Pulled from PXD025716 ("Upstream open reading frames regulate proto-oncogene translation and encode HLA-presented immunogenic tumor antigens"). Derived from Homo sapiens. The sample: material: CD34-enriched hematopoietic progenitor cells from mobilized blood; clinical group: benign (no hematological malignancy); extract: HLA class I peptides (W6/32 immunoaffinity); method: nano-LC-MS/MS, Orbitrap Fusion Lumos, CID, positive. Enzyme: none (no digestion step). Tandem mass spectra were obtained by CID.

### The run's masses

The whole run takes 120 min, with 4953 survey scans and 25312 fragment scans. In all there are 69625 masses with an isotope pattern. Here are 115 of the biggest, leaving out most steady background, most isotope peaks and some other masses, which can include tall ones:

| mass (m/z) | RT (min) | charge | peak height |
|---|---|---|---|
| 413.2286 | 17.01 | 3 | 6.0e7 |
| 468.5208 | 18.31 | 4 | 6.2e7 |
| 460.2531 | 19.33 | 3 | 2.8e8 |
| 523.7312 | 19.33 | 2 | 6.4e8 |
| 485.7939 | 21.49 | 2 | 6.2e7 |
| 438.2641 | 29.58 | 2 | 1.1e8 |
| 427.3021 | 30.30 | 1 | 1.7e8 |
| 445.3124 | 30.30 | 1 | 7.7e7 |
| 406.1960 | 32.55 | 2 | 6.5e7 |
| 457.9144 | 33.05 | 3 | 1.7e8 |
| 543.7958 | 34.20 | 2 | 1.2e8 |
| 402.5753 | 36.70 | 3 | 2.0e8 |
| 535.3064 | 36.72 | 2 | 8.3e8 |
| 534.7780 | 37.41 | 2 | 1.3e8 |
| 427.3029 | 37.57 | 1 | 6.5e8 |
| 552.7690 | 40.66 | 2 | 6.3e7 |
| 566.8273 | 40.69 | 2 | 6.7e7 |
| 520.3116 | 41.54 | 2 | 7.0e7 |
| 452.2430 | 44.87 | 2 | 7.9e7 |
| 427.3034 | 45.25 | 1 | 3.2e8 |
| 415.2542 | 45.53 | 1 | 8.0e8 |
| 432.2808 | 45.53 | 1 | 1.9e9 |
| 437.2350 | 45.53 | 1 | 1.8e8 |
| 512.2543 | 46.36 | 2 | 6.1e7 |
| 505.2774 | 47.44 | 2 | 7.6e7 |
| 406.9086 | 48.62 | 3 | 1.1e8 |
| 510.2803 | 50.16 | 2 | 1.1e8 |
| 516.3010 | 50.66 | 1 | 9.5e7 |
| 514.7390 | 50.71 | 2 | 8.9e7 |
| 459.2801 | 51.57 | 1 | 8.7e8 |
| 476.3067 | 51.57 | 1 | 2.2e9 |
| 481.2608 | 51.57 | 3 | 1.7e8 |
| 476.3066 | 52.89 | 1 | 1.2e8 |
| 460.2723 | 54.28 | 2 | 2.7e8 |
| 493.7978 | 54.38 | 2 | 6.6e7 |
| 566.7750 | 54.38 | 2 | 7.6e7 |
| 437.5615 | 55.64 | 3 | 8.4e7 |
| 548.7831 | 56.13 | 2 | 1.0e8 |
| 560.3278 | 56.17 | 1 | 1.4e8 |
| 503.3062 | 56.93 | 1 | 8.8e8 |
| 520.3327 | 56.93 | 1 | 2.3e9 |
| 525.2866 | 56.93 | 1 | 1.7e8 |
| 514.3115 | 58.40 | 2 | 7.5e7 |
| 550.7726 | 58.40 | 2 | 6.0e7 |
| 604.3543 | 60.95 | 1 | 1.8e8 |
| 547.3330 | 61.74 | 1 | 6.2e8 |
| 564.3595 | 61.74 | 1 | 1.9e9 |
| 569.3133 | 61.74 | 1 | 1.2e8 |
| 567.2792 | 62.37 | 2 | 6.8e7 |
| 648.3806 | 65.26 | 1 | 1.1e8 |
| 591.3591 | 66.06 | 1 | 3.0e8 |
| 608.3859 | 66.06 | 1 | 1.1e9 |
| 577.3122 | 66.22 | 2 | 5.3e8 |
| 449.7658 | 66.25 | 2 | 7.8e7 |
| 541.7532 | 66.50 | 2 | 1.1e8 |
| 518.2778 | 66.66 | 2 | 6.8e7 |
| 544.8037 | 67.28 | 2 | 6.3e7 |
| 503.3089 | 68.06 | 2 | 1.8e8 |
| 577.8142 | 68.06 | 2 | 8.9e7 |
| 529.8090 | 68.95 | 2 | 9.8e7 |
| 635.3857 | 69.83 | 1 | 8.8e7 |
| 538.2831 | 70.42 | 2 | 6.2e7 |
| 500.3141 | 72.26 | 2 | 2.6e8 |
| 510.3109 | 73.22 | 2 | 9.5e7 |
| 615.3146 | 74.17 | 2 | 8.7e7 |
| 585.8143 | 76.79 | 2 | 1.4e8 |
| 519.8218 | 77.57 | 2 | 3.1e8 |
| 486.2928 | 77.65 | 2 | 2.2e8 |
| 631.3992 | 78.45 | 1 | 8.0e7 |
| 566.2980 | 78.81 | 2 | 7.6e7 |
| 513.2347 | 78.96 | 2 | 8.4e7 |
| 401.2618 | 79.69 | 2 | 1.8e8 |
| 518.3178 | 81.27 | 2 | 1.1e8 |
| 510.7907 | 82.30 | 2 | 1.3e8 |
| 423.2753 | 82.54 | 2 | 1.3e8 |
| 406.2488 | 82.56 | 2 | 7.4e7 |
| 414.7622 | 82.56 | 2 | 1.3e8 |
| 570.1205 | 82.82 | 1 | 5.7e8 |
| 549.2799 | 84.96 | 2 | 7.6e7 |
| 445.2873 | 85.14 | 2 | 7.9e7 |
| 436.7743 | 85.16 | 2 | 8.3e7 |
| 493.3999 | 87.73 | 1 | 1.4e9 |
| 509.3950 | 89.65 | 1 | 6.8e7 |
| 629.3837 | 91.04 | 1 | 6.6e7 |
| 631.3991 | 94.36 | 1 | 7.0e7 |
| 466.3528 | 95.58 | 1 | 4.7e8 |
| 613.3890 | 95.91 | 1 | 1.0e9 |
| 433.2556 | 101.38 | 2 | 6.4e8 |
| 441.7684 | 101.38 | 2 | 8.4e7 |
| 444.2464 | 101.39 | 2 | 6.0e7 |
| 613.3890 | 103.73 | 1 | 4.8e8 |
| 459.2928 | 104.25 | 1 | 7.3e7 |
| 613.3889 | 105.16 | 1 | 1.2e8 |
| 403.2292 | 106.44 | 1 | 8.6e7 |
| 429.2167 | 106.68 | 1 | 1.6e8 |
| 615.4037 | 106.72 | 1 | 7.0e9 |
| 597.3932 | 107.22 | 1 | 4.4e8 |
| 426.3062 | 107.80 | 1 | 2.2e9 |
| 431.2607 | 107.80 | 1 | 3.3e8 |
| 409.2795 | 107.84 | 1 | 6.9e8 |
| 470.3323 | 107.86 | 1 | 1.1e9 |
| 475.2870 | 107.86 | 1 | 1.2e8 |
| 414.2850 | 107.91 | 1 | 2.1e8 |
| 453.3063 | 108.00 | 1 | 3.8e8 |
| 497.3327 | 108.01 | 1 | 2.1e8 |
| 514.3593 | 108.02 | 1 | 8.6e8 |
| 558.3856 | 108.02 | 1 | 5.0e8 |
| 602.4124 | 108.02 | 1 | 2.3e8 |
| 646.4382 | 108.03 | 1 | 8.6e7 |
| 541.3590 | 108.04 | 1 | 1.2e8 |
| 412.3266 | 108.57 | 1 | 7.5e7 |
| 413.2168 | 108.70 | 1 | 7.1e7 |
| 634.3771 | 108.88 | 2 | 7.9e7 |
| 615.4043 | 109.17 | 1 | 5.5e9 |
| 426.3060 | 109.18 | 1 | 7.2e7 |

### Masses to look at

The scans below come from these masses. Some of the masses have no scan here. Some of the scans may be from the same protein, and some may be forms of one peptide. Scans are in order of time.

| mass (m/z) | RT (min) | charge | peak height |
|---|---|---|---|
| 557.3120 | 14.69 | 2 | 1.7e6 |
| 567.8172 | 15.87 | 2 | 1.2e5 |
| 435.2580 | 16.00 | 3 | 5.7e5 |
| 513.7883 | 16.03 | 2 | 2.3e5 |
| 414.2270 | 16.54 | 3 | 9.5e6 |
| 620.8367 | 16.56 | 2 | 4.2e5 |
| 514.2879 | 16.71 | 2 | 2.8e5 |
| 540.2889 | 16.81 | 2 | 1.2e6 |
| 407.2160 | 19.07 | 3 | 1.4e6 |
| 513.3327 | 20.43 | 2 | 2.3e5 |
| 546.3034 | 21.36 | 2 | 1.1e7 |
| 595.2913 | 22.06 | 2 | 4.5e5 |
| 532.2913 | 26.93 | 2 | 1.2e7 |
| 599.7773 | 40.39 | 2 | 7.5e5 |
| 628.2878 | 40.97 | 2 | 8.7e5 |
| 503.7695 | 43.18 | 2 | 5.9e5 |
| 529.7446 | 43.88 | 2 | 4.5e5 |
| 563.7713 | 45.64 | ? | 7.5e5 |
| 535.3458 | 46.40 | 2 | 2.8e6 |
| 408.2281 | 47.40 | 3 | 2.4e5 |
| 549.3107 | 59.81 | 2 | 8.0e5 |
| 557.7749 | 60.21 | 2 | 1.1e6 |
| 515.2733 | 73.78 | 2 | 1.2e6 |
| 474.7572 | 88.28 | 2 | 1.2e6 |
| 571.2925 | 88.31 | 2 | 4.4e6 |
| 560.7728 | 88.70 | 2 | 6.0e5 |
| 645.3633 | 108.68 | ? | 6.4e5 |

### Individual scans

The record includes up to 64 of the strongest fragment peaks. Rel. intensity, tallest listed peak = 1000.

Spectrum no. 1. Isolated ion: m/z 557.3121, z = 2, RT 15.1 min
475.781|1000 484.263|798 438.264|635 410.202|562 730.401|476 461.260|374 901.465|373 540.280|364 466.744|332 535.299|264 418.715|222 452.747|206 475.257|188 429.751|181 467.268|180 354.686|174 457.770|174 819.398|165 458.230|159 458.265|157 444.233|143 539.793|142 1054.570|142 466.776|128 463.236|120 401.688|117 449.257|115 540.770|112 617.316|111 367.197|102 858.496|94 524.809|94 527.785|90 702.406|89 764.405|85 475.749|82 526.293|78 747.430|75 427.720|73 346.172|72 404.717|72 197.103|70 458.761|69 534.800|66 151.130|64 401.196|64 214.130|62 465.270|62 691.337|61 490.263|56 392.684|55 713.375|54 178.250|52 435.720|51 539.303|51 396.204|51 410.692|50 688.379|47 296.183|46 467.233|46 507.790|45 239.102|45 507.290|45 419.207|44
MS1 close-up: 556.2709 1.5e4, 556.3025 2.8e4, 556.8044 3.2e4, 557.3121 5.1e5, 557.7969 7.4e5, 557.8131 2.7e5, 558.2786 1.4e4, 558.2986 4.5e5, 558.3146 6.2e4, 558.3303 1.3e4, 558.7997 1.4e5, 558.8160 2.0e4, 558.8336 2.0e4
Putative peptide: RRTGYLKGY [very likely]
Assigned peaks:
438.264	b7++
730.401	b6-NH3+
429.751	b7-NH3++
457.770	b8-H2O++
458.265	b8-NH3++
466.776	b8++
617.316	b5-NH3+
367.197	y3+
858.496	b7-NH3+
747.430	b6+
296.183	b2-NH3+
239.102	y2+

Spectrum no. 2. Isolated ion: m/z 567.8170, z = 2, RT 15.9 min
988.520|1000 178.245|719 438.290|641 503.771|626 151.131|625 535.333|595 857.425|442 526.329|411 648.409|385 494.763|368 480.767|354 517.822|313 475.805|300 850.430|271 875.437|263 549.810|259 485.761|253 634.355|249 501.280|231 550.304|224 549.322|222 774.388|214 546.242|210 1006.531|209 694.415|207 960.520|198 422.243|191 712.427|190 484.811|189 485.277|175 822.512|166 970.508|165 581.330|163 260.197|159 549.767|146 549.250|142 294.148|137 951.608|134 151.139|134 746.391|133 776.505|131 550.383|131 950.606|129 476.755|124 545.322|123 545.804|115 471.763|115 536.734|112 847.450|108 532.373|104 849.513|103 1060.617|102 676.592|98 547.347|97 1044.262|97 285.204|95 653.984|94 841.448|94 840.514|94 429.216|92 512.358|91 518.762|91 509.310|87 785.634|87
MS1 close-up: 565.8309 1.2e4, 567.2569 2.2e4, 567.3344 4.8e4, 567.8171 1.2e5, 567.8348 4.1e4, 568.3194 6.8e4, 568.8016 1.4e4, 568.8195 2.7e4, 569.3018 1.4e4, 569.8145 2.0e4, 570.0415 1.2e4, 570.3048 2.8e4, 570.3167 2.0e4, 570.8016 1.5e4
Putative peptide: KRSESWTLK [near certain]
Assigned peaks:
988.520	b8+
503.771	y8++
857.425	b7-H2O+
494.763	b8++
850.430	y7+
875.437	b7+
485.761	b8-H2O++
634.355	y5+
501.280	b4+
774.388	b6+
1006.531	y8+
960.520	a8+
970.508	b8-H2O+
260.197	y2+
746.391	a6+
285.204	b2+
429.216	b7-H2O++
Probably mixed in: EEVKLIKKM[Oxidation] [z=2] - y2+ 294.148, y3+ 422.243, y5+ 648.409, b6+ 712.427, y6+ 776.505, b7+ 840.514

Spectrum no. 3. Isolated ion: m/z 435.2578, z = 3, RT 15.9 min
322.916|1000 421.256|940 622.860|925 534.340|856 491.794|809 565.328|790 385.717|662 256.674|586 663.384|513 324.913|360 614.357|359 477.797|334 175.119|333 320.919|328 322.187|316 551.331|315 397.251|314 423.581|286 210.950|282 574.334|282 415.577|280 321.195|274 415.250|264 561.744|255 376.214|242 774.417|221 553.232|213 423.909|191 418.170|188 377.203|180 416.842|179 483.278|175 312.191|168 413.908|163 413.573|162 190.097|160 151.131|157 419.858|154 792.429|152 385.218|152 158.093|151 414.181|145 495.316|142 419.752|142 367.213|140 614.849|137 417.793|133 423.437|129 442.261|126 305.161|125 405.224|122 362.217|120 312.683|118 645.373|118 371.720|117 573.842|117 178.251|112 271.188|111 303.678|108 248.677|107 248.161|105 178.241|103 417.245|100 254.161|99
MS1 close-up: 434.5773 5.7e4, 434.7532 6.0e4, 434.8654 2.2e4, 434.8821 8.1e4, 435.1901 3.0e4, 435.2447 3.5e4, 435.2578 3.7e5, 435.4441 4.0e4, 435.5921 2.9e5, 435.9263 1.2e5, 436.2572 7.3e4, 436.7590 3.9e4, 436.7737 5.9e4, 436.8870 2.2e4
Putative peptide: RRAKEEIVFR [near certain]
Assigned peaks:
421.256	y3+
534.340	y4+
491.794	b8++
565.328	b9++
385.717	b6++
256.674	b4++
663.384	y5+
175.119	y1+
322.187	y2+
574.334	y9++
321.195	b5++
774.417	y6-H2O+
377.203	b6-NH3++
483.278	b8-NH3++
312.191	b5-H2O++
792.429	y6+
158.093	y1-NH3+
495.316	b4-NH3+
442.261	b7++
305.161	y2-NH3+
312.683	b5-NH3++
645.373	y5-H2O+
248.161	b4-NH3++

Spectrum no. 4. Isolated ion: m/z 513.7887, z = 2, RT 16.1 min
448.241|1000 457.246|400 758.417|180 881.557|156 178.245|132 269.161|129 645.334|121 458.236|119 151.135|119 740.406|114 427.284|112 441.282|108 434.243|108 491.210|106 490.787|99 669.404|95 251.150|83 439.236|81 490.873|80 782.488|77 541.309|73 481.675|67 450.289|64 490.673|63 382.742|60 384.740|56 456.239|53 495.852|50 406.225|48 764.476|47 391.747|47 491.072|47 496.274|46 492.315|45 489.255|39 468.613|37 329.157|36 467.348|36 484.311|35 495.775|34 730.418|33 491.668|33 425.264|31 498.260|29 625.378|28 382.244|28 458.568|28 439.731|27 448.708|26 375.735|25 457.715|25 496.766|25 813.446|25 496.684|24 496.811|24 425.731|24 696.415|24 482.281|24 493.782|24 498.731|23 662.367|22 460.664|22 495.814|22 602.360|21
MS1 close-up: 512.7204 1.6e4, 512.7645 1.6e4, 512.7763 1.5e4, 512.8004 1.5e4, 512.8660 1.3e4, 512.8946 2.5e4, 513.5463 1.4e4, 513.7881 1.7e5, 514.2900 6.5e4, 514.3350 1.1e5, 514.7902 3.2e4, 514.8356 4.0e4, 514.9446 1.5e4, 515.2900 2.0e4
Putative peptide: GRDSTKLHL [near certain]
Assigned peaks:
448.241	b8++
758.417	b7+
269.161	y2+
645.334	b6+
740.406	b7-H2O+
251.150	y2-H2O+
439.236	b8-H2O++
329.157	b3+
730.418	a7+
382.244	y3+
439.731	b8-NH3++
813.446	y7+

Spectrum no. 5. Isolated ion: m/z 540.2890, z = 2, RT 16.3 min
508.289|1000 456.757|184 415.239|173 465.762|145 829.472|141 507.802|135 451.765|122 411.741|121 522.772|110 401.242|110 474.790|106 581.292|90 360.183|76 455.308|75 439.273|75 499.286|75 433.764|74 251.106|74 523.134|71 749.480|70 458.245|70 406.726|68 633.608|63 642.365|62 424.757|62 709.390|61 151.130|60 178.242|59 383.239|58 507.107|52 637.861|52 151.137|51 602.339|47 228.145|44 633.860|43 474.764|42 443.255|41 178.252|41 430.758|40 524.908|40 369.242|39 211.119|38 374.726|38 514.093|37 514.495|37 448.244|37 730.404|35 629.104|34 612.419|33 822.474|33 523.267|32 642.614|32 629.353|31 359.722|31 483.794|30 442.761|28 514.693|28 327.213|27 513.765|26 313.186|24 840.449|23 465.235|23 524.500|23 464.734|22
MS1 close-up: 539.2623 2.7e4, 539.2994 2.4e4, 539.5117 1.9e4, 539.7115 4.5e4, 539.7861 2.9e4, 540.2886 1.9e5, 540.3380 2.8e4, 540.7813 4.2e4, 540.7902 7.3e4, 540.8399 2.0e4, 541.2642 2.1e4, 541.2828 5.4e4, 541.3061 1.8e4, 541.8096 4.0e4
Putative peptide: ARVKM[Oxidation]QVTM [near certain]
Assigned peaks:
508.289	p-CH4SO++
456.757	b8-H2O++
415.239	b7++
465.762	b8++
829.472	b7+
455.308	b4+
251.106	y2+
406.726	b7-NH3++
602.339	b5+
228.145	b2+
211.119	b2-NH3+
730.404	b6+
327.213	b3+

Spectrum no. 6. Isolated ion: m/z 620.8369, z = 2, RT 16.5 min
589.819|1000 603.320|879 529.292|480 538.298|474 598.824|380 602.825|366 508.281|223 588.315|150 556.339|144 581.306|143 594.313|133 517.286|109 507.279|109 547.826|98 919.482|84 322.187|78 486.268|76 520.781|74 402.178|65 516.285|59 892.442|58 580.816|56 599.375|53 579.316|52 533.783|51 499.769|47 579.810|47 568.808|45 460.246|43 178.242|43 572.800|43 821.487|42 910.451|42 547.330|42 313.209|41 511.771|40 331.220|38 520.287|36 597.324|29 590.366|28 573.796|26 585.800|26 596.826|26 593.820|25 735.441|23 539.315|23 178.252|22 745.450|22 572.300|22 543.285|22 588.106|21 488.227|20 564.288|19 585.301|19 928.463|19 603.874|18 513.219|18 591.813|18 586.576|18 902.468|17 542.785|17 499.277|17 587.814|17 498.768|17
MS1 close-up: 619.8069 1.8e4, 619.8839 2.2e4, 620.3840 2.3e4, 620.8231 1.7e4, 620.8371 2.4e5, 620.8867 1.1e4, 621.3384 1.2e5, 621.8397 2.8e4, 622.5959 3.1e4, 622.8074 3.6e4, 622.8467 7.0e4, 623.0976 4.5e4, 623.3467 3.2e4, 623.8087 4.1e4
Putative peptide: RRTRFSDRF [very likely]
Assigned peaks:
529.292	b8-H2O++
538.298	b8++
919.482	b7+
322.187	y2+
533.783	y8-H2O++
460.246	b7++
910.451	y7-H2O+
313.209	b2+
543.285	y8++ isotope
928.463	y7+
542.785	y8++

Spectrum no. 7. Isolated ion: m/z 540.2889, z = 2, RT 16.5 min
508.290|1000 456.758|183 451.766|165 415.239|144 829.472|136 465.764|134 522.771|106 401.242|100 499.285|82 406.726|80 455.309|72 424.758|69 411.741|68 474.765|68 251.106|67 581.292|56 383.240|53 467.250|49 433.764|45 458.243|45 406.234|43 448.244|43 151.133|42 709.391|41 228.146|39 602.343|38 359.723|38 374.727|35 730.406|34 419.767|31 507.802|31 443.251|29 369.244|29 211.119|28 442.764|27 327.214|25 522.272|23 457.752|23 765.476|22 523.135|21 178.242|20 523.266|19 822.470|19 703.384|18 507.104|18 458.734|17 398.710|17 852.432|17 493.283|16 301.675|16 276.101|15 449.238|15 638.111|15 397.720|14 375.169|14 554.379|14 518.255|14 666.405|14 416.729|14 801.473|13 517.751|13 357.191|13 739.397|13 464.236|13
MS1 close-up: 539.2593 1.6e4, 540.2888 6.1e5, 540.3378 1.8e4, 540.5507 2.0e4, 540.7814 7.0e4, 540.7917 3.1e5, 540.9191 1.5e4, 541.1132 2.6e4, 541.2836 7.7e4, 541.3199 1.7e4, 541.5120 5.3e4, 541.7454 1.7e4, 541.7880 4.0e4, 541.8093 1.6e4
Same precursor as scan 5 and at about the same time. The peaks in common include scan 5's b3+, b4+, b5+, b6+, b7+, b7++, b8++ and y2+.
Putative peptide: ARVKM[Oxidation]QVTM [near certain]
Assigned peaks:
508.290	p-CH4SO++
456.758	b8-H2O++
415.239	b7++
829.472	b7+
465.764	b8++
406.726	b7-NH3++
455.309	b4+
251.106	y2+
406.234	b7-H2O++
228.146	b2+
602.343	b5+
730.406	b6+
211.119	b2-NH3+
327.214	b3+
765.476	b7-CH4SO+
852.432	y7+
301.675	b5++
375.169	int M[Oxidation]QV
666.405	b6-CH4SO+
801.473	a7+
357.191	b6-NH3++

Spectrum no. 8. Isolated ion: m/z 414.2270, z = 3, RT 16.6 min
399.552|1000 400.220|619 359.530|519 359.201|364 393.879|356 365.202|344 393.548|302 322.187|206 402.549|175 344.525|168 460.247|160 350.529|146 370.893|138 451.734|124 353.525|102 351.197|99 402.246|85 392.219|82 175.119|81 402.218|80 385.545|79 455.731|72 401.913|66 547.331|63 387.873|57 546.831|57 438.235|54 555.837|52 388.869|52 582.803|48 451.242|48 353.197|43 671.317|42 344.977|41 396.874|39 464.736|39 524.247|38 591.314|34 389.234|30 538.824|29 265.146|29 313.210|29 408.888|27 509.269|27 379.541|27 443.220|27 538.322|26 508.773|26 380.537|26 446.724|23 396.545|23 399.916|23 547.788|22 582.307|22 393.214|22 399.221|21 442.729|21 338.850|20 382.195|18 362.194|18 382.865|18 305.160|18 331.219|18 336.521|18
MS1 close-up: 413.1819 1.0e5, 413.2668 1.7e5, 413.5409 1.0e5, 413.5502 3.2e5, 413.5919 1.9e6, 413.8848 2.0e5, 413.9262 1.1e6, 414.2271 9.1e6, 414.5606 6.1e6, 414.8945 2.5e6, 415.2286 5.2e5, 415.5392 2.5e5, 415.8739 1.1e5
The same neutral mass as scan 6, in a different charge state and at about the same time. Recurring here: scan 6's b2+, b7++ and y2+.
Putative peptide: RRTRFSDRF [very likely]
Assigned peaks:
322.187	y2+
460.247	b7++
451.734	b7-NH3++
455.731	y7-H2O++
451.242	b7-H2O++
671.317	y5+
464.736	y7++
524.247	y4+
313.210	b2+
362.194	y8+++
305.160	y2-NH3+

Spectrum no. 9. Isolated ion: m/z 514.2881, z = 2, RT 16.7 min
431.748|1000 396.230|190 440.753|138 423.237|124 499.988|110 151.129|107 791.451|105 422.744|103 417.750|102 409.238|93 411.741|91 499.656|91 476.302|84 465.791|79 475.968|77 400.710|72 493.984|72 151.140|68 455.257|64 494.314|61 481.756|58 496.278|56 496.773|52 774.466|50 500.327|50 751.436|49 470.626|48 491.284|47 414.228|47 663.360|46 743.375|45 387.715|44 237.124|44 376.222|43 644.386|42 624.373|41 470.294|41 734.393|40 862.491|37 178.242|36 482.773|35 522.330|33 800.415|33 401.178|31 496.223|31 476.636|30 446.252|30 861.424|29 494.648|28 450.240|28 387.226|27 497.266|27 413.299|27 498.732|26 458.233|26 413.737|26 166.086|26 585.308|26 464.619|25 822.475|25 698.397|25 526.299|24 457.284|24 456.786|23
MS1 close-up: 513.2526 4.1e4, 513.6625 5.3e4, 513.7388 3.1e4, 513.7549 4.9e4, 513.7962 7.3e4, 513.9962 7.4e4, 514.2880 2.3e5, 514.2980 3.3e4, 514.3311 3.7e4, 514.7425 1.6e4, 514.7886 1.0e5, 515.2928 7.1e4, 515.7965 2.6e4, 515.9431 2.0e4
Putative peptide: KRKSSGFAF [near certain]
Assigned peaks:
431.748	b8++
396.230	b7++
423.237	b8-NH3++
791.451	b7+
422.744	b8-H2O++
500.327	b4+
743.375	y7+
387.715	b7-NH3++
237.124	y2+
644.386	b6+
862.491	b8+
450.240	y8++
387.226	b7-H2O++
413.299	b3+
166.086	y1+

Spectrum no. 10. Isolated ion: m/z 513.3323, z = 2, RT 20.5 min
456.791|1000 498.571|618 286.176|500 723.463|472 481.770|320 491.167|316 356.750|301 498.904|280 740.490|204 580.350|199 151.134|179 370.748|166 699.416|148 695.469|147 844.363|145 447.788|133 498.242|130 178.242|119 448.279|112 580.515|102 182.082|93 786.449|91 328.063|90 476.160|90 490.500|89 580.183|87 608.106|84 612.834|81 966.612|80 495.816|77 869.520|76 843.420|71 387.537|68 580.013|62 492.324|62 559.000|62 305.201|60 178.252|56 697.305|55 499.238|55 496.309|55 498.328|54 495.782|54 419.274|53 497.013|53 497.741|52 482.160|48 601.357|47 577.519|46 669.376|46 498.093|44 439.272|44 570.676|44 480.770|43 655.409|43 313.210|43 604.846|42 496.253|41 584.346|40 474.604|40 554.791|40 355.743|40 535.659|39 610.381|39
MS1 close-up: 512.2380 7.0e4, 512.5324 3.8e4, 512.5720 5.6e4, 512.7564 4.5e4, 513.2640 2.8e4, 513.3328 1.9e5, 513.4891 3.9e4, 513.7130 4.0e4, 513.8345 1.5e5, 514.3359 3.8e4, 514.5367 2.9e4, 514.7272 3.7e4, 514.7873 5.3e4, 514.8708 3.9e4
Putative peptide: RRVKSIPGL [very likely]
Assigned peaks:
286.176	y3+
723.463	b6-NH3+
740.490	b6+
370.748	b6++
447.788	b8++
305.201	b5-H2O++
419.274	b7++
439.272	b8-NH3++
313.210	b2+
610.381	b5-NH3+

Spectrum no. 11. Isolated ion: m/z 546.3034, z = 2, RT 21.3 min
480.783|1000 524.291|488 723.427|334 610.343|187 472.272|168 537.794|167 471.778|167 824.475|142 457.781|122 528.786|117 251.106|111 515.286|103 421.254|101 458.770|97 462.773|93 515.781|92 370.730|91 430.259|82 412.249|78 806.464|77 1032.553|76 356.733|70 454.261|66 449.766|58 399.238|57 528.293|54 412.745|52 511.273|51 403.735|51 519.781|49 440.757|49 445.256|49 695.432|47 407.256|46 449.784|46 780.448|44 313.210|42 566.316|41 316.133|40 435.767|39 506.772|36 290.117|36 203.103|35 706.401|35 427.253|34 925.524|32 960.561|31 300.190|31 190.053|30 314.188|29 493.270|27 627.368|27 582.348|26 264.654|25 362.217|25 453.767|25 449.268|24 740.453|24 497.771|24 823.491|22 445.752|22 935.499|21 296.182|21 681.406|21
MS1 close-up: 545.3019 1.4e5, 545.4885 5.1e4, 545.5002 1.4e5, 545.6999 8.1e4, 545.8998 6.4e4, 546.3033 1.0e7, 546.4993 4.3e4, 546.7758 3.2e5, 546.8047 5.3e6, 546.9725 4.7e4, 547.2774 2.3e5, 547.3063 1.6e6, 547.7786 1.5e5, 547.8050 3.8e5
Putative peptide: RRNTVLTTM [near certain]
Assigned peaks:
723.427	b6-NH3+
610.343	b5-NH3+
537.794	p-NH3++
471.778	b8++
824.475	b7-NH3+
251.106	y2+
421.254	b7++
462.773	b8-H2O++
370.730	b6++
412.249	b7-H2O++
412.745	b7-NH3++
511.273	b4-NH3+
313.210	b2+
427.253	b3+
925.524	b8-NH3+
314.188	b5++
627.368	b5+
264.654	b4++
362.217	b6-NH3++
740.453	b6+
823.491	b7-H2O+
935.499	y8+
296.182	b2-NH3+

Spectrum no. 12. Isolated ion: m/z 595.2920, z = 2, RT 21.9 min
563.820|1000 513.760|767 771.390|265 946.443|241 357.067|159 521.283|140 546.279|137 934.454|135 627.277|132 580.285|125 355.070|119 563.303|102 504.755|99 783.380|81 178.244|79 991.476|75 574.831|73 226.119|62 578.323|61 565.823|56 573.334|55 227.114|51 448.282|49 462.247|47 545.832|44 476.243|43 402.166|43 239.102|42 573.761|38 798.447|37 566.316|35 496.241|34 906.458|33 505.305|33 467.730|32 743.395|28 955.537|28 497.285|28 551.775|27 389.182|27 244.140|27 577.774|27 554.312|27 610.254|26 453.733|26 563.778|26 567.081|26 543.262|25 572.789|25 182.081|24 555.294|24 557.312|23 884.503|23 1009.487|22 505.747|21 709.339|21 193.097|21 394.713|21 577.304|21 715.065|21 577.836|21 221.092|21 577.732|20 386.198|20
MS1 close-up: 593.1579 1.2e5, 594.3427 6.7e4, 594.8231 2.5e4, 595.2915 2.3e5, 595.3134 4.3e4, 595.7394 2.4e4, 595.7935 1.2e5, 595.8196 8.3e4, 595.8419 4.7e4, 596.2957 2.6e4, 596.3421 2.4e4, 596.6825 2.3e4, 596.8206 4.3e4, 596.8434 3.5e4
Putative peptide: SRYRPQYGY [near certain]
Assigned peaks:
771.390	b6-NH3+
946.443	y7+
546.279	b4-NH3+
934.454	b7-NH3+
627.277	y5+
563.303	b4+
504.755	b8++
783.380	y6+
991.476	b8-NH3+
227.114	b2-NH3+
476.243	b7++
402.166	y3+
239.102	y2+
496.241	b8-NH3++
467.730	b7-NH3++
551.775	y8++
389.182	int PQY
244.140	b2+
610.254	y5-NH3+
543.262	y8-NH3++
182.081	y1+
394.713	b6++
221.092	y2-H2O+
386.198	b6-NH3++

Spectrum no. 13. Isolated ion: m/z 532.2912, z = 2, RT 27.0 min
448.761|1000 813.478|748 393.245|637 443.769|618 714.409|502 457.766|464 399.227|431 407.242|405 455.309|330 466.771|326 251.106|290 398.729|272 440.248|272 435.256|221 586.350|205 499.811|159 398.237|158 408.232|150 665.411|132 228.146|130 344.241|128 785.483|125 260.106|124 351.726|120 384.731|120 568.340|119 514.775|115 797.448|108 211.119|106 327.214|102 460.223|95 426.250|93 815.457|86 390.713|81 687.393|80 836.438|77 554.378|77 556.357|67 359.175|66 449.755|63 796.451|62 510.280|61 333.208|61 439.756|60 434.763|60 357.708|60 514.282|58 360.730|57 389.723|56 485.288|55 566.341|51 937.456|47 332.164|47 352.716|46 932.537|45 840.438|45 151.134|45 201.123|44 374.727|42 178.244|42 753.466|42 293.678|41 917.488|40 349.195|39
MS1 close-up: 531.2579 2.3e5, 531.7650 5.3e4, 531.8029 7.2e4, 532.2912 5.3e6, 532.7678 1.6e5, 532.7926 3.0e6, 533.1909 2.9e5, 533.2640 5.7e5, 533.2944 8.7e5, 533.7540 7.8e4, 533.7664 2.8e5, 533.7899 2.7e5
Against scan 7, this peptide measures about 16.00 Da lighter. Shared peaks include that scan's b2+, b3+, b4+ and y2+. Moved by the same mass, divided by the ion's charge: that scan's b5+ to 586.350, b5++ to 293.678, b6+ to 714.409, b7+ to 813.478, b7++ to 407.242.
Putative peptide: ARVKMQVTM [near certain]
Assigned peaks:
448.761	b8-H2O++
813.478	b7+
714.409	b6+
457.766	b8++
407.242	b7++
455.309	b4+
251.106	y2+
398.729	b7-NH3++
586.350	b5+
398.237	b7-H2O++
228.146	b2+
785.483	a7+
260.106	int MQ
568.340	b5-H2O+
211.119	b2-NH3+
327.214	b3+
460.223	y4-H2O+
836.438	y7+
359.175	int MQV
796.451	b7-NH3+
357.708	b6++
332.164	y3-H2O+
201.123	int VT
293.678	b5++
349.195	b6-NH3++

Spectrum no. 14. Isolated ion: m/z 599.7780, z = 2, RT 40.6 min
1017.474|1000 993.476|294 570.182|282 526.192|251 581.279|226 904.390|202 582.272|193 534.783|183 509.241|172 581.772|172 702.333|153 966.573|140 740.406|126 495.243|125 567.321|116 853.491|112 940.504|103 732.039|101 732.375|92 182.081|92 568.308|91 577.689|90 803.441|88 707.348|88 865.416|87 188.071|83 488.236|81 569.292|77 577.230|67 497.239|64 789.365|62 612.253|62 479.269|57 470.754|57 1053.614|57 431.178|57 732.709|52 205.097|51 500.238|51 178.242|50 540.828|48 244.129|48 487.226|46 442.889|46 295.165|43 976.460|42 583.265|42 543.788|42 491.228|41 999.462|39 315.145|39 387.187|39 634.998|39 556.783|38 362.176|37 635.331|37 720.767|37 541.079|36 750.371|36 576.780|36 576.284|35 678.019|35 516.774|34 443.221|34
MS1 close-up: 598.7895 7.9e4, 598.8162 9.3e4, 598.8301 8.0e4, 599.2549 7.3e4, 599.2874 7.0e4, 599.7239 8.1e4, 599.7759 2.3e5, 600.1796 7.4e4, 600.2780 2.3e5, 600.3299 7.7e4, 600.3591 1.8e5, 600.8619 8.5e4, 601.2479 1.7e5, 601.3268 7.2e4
Putative peptide: KEESLDSDLY [near certain]
Assigned peaks:
1017.474	b9+
904.390	b8+
509.241	b9++
702.333	b6+
182.081	y1+
569.292	b5-H2O+
789.365	b7+
612.253	y5+
431.178	int LDSD
500.238	b9-H2O++
295.165	y2+
999.462	b9-H2O+
387.187	b3+

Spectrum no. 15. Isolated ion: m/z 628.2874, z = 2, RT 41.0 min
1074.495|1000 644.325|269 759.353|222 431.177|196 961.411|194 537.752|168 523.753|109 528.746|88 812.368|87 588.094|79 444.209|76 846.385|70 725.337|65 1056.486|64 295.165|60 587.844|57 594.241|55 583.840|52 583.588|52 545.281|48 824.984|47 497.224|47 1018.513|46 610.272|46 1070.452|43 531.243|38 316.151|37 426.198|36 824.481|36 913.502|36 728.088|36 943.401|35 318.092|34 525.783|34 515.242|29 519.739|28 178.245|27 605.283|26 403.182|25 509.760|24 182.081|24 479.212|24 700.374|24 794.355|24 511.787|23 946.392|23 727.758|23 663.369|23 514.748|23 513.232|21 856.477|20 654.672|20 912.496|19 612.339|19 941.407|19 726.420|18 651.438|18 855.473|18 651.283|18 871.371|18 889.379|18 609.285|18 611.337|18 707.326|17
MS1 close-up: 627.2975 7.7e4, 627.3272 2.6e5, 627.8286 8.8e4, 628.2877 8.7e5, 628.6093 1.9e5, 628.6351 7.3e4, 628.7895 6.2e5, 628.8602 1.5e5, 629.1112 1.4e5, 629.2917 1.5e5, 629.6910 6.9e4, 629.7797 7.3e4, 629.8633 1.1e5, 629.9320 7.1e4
Relative to scan 14, this peptide measures about 57.02 Da heavier. Recurring here: scan 14's y1+ and y2+. Shifted by that mass: scan 14's b3+ to 444.209 (b4+ here), b6+ to 759.353 (b7+ here), b7+ to 846.385 (b8+ here), b8+ to 961.411 (b9+ here), b9+ to 1074.495 (b10+ here).
Putative peptide: GKEESLDSDLY [near certain]
Assigned peaks:
1074.495	b10+
644.325	b6+
759.353	b7+
431.177	int LDSD
961.411	b9+
537.752	b10++
528.746	b10-H2O++
812.368	y7+
444.209	b4+
846.385	b8+
725.337	y6+
1056.486	b10-H2O+
295.165	y2+
594.241	y5-H2O+
497.224	y4+
1070.452	y9+
531.243	b5+
316.151	int SLD
426.198	b4-H2O+
943.401	b9-H2O+
318.092	int DSD
403.182	int SLDS
182.081	y1+
479.212	y4-H2O+
794.355	y7-H2O+
513.232	b5-H2O+
941.407	y8+
707.326	y6-H2O+

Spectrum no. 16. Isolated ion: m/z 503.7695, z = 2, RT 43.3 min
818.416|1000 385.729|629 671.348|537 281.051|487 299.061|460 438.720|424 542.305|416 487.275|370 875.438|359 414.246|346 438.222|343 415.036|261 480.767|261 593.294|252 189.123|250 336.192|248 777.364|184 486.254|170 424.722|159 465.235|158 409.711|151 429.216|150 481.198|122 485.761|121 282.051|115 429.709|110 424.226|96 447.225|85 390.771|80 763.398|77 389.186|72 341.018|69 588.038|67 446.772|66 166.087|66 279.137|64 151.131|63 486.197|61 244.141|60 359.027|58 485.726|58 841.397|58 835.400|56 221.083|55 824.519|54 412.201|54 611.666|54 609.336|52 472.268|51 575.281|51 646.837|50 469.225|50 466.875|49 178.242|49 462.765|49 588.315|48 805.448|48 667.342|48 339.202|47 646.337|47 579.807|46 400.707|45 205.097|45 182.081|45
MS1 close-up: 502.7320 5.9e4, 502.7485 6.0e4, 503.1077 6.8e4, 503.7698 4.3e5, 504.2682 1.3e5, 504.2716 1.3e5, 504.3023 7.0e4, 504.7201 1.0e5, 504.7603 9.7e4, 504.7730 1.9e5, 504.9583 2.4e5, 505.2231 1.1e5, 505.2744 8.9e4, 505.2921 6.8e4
Putative peptide: SRAVQEFGL [near certain]
Assigned peaks:
818.416	b7+
671.348	b6+
542.305	b5+
875.438	b8+
414.246	b4+
438.222	b8++
593.294	y5+
189.123	y2+
336.192	y3+
465.235	y4+
409.711	b7++
429.216	b8-H2O++
429.709	b8-NH3++
447.225	y4-H2O+
763.398	y7+
244.141	b2+
575.281	y5-H2O+
400.707	b7-H2O++
205.097	int FG

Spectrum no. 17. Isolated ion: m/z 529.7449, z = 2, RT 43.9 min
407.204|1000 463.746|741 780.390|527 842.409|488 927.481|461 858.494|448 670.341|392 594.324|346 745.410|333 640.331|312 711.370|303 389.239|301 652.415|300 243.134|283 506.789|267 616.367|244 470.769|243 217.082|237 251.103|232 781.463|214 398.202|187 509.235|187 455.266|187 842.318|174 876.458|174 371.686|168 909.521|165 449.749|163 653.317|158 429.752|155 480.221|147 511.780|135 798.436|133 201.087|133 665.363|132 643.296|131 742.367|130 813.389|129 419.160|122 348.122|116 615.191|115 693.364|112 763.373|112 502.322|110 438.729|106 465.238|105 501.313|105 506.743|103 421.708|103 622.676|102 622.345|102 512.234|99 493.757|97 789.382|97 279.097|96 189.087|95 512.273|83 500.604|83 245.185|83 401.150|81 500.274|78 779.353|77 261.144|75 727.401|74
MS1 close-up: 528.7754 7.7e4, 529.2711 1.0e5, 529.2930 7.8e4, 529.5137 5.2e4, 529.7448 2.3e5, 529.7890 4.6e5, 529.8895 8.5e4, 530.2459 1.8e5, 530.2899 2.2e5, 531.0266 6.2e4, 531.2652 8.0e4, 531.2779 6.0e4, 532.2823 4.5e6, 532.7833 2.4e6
Putative peptide: SEMALEHEL [near certain]
Assigned peaks:
842.409	y7+
640.331	y5+
711.370	y6+
243.134	y2-H2O+
217.082	b2+
398.202	y3+
509.235	y4-H2O+
419.160	b4+
348.122	b3+
693.364	y6-H2O+
421.708	y7++
189.087	a2+
401.150	b4-H2O+
261.144	y2+

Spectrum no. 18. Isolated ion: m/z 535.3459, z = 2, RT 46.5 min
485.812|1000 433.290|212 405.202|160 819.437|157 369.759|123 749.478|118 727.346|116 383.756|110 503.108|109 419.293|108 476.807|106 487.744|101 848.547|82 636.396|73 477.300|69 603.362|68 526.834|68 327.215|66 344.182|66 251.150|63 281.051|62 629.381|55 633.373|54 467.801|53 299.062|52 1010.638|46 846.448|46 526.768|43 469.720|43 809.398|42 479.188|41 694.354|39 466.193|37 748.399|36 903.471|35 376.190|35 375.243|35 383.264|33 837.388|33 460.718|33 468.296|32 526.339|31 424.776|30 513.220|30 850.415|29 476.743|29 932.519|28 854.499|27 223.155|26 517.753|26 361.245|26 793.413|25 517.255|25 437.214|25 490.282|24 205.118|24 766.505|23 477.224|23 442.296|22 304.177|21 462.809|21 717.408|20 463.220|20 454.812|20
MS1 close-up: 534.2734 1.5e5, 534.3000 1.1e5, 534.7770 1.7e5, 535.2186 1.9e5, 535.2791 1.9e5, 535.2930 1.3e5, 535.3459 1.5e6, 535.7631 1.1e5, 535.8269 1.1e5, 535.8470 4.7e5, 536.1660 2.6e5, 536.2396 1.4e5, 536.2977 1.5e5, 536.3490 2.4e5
Putative peptide: RRLLNIVSV [near certain]
Assigned peaks:
433.290	b7++
749.478	b6-NH3+
383.756	b6++
476.807	b8++
848.547	b7-NH3+
636.396	b5-NH3+
526.834	p-NH3++
327.215	b5++
467.801	b8-H2O++
375.243	b6-NH3++
468.296	b8-NH3++
526.339	p-H2O++
424.776	b7-NH3++
205.118	y2+
766.505	b6+
Probably mixed in: ARYLVNEGF [z=2] - y4+ 466.193, b5+ 603.362, b6+ 717.408, b7+ 846.448, b8+ 903.471

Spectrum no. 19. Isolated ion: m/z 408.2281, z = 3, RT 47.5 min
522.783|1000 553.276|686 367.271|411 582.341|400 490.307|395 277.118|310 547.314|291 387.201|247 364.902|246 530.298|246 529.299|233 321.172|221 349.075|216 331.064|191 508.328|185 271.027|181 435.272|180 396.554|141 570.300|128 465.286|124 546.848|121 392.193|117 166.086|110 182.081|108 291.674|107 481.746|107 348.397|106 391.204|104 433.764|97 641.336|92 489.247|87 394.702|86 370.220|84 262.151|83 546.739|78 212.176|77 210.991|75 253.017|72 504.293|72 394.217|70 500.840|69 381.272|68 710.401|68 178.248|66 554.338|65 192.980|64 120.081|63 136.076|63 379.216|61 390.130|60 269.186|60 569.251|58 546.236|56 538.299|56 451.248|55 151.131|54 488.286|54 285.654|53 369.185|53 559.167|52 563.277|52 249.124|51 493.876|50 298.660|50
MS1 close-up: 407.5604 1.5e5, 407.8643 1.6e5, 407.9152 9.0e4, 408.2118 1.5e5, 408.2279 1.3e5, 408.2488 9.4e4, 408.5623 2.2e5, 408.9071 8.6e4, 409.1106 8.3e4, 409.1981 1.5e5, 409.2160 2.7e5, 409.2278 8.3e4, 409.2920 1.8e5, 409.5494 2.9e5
Putative peptide: REVQGAFLRF [very likely]
Assigned peaks:
553.276	b5-NH3+
582.341	y4+
529.299	b9++
321.172	b6++
435.272	y3+
570.300	b5+
166.086	y1+
291.674	y4++
641.336	b6+
394.702	b7++
710.401	y6+
120.081	imm F
451.248	b8++
285.654	b5++

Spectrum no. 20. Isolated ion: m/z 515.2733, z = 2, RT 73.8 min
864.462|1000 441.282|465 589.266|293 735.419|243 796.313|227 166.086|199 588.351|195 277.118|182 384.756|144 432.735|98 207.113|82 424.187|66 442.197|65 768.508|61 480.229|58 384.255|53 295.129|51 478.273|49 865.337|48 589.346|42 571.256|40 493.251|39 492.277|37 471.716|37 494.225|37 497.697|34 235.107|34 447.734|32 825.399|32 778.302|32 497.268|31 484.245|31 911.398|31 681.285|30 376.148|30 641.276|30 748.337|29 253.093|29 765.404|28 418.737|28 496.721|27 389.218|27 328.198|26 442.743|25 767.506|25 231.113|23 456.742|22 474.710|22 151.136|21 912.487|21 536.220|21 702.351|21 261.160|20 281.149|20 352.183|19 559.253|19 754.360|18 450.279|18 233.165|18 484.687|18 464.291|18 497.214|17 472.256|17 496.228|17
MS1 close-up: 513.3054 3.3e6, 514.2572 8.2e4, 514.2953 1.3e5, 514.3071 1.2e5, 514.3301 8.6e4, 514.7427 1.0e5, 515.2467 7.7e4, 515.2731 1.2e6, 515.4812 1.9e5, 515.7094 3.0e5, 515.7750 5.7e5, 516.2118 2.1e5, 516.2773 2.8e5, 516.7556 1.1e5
Putative peptide: KGAAIFFEF [near certain]
Assigned peaks:
864.462	b8+
441.282	b5+
589.266	y4+
735.419	b7+
166.086	y1+
588.351	b6+
277.118	y2-H2O+
432.735	b8++
424.187	y3-H2O+
442.197	y3+
295.129	y2+
571.256	y4-H2O+
328.198	b4+
702.351	y5+
261.160	int IF
233.165	int IF-CO

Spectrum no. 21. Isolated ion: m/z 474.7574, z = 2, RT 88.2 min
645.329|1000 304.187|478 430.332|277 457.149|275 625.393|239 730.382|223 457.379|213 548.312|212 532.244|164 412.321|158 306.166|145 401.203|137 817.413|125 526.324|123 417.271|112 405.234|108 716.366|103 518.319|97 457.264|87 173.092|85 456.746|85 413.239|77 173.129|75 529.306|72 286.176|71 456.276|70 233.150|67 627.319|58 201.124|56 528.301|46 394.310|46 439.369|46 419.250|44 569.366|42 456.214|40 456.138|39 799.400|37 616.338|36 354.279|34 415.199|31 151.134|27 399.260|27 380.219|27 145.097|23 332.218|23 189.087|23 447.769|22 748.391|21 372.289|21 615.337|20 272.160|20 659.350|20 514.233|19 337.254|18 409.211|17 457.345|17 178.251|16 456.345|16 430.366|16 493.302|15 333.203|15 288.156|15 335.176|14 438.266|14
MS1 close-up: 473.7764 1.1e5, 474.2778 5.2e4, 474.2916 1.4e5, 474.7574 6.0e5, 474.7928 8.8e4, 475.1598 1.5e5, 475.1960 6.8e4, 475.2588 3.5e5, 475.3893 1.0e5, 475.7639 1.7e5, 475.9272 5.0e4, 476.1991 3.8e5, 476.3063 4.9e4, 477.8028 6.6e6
Putative peptide: SLAEMIATL [near certain]
Assigned peaks:
645.329	b6+
304.187	y3+
730.382	y7-H2O+
548.312	y5+
532.244	b5+
401.203	b4+
817.413	b8+
417.271	y4+
716.366	b7+
173.092	int AT
173.129	a2+
286.176	y3-H2O+
233.150	y2+
627.319	b6-H2O+
201.124	b2+
799.400	b8-H2O+
399.260	y4-H2O+
145.097	int AT-CO
748.391	y7+
272.160	b3+
659.350	y6-H2O+
514.233	b5-H2O+
Probably mixed in: AETLLSSLL [z=2] - y3+ 332.218, y4+ 419.250, b5+ 528.301, b6+ 615.337

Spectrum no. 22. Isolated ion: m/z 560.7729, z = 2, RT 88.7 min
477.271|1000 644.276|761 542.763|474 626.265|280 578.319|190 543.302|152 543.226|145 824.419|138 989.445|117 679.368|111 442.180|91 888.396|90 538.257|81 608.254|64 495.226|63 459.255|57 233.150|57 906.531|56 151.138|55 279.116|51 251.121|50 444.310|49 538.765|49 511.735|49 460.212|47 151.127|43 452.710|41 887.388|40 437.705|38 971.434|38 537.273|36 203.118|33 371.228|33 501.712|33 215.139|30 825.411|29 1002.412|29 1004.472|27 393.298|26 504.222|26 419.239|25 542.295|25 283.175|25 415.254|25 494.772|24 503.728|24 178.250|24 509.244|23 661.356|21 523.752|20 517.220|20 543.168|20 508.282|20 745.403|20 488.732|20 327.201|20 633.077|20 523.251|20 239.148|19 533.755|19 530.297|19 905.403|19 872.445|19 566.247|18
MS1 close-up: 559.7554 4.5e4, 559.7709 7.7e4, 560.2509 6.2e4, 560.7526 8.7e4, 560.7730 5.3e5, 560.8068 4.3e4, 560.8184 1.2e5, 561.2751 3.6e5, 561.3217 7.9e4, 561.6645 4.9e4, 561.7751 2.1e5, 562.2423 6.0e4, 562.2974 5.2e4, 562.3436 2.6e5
Putative peptide: FMYTTPFTL [near certain]
Assigned peaks:
477.271	y4+
644.276	b5+
626.265	b5-H2O+
578.319	y5+
543.226	b4+
824.419	y7-H2O+
989.445	b8+
679.368	y6+
442.180	b3+
888.396	b7+
459.255	y4-H2O+
233.150	y2+
279.116	b2+
251.121	a2+
971.434	b8-H2O+
215.139	y2-H2O+
661.356	y6-H2O+

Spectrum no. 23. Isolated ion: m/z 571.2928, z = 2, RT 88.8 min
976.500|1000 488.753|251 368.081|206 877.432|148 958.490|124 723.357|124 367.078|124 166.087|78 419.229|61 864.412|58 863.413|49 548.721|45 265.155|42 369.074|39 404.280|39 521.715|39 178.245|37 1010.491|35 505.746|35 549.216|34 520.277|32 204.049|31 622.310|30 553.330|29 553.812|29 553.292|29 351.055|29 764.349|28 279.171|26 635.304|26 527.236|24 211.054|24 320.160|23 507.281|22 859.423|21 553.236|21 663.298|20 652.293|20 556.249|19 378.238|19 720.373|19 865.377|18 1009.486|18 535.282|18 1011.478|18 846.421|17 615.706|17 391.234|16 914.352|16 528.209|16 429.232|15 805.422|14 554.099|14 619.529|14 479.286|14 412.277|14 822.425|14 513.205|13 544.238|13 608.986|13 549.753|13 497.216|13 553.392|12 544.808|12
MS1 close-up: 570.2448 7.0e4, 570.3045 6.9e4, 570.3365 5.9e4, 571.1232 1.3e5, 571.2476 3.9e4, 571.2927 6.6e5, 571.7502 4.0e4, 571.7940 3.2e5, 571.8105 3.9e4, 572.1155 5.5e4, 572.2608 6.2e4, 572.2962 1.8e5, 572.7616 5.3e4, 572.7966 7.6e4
Putative peptide: TFAVTDELVF [near certain]
Assigned peaks:
976.500	b9+
877.432	b8+
958.490	b9-H2O+
723.357	y6+
166.087	y1+
419.229	b4+
265.155	y2+
520.277	b5+
622.310	y5+
764.349	b7+
635.304	b6+
320.160	b3+
507.281	y4+
859.423	b8-H2O+
378.238	y3+
391.234	a4+
822.425	y7+

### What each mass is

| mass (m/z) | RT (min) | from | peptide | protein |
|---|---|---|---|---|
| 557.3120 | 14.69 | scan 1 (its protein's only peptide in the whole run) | RRTGYLKGY | RBM8A (rests on one peptide) |
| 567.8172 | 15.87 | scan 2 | KRSESWTLK | TRIM22 |
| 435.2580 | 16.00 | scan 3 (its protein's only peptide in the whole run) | RRAKEEIVFR | JAML (rests on one peptide) |
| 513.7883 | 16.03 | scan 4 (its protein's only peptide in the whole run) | GRDSTKLHL | AZI2 (rests on one peptide) |
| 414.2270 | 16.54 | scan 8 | RRTRFSDRF | DOCK8 |
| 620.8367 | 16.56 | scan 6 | RRTRFSDRF | DOCK8 |
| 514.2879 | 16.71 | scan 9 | KRKSSGFAF | TRIM22 |
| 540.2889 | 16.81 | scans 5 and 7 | ARVKM[Oxidation]QVTM | DOCK8 (or a close relative) |
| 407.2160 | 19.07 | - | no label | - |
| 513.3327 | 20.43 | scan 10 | RRVKSIPGL | DOCK8 |
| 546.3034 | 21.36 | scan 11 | RRNTVLTTM | DOCK8 |
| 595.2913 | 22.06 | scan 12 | SRYRPQYGY | TRIM22 |
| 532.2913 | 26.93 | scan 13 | ARVKMQVTM | DOCK8 (or a close relative) |
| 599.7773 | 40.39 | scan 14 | KEESLDSDLY | PPBP |
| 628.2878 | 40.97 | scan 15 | GKEESLDSDLY | PPBP |
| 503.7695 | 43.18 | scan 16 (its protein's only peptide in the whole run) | SRAVQEFGL | PRELID1 (rests on one peptide) |
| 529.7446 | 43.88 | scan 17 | SEMALEHEL | DOCK8 |
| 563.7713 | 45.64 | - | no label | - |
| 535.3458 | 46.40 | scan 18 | RRLLNIVSV | KIDINS220 |
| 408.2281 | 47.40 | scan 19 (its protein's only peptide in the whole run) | REVQGAFLRF | DENND4B (rests on one peptide) |
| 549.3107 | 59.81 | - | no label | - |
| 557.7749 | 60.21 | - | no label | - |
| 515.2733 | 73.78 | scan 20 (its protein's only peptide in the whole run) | KGAAIFFEF | AIDA (rests on one peptide) |
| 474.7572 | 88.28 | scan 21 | SLAEMIATL | KIDINS220 |
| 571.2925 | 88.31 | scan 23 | TFAVTDELVF | CCDC22 |
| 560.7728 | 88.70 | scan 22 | FMYTTPFTL | DOCK8 |
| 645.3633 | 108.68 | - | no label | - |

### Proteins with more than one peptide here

- Scans 2, 9 and 12: 3 peptides of E3 ubiquitin-protein ligase TRIM22 (TRIM22, Q8IYM9). These scans cover residues 257-265, 380-388 and 399-407 of its 498 residues.
- Scans 5, 6, 7, 8, 10, 11, 13, 17 and 22: 6 peptides of Dedicator of cytokinesis protein 8 (DOCK8, Q8NF50). These scans cover residues 499-507, 765-773, 1008-1016, 1545-1553, 1893-1901 and 1914-1922 of its 2099 residues. 1 of the peptides could also come from a close relative.
- Scans 14 and 15: 2 peptides of Platelet basic protein (PPBP, P02775). These scans cover residues 48-58 of its 128 residues.
- Scans 18 and 21: 2 peptides of Kinase D-interacting substrate of 220 kDa (KIDINS220, Q9ULH0). These scans cover residues 613-621 and 940-948 of its 1771 residues.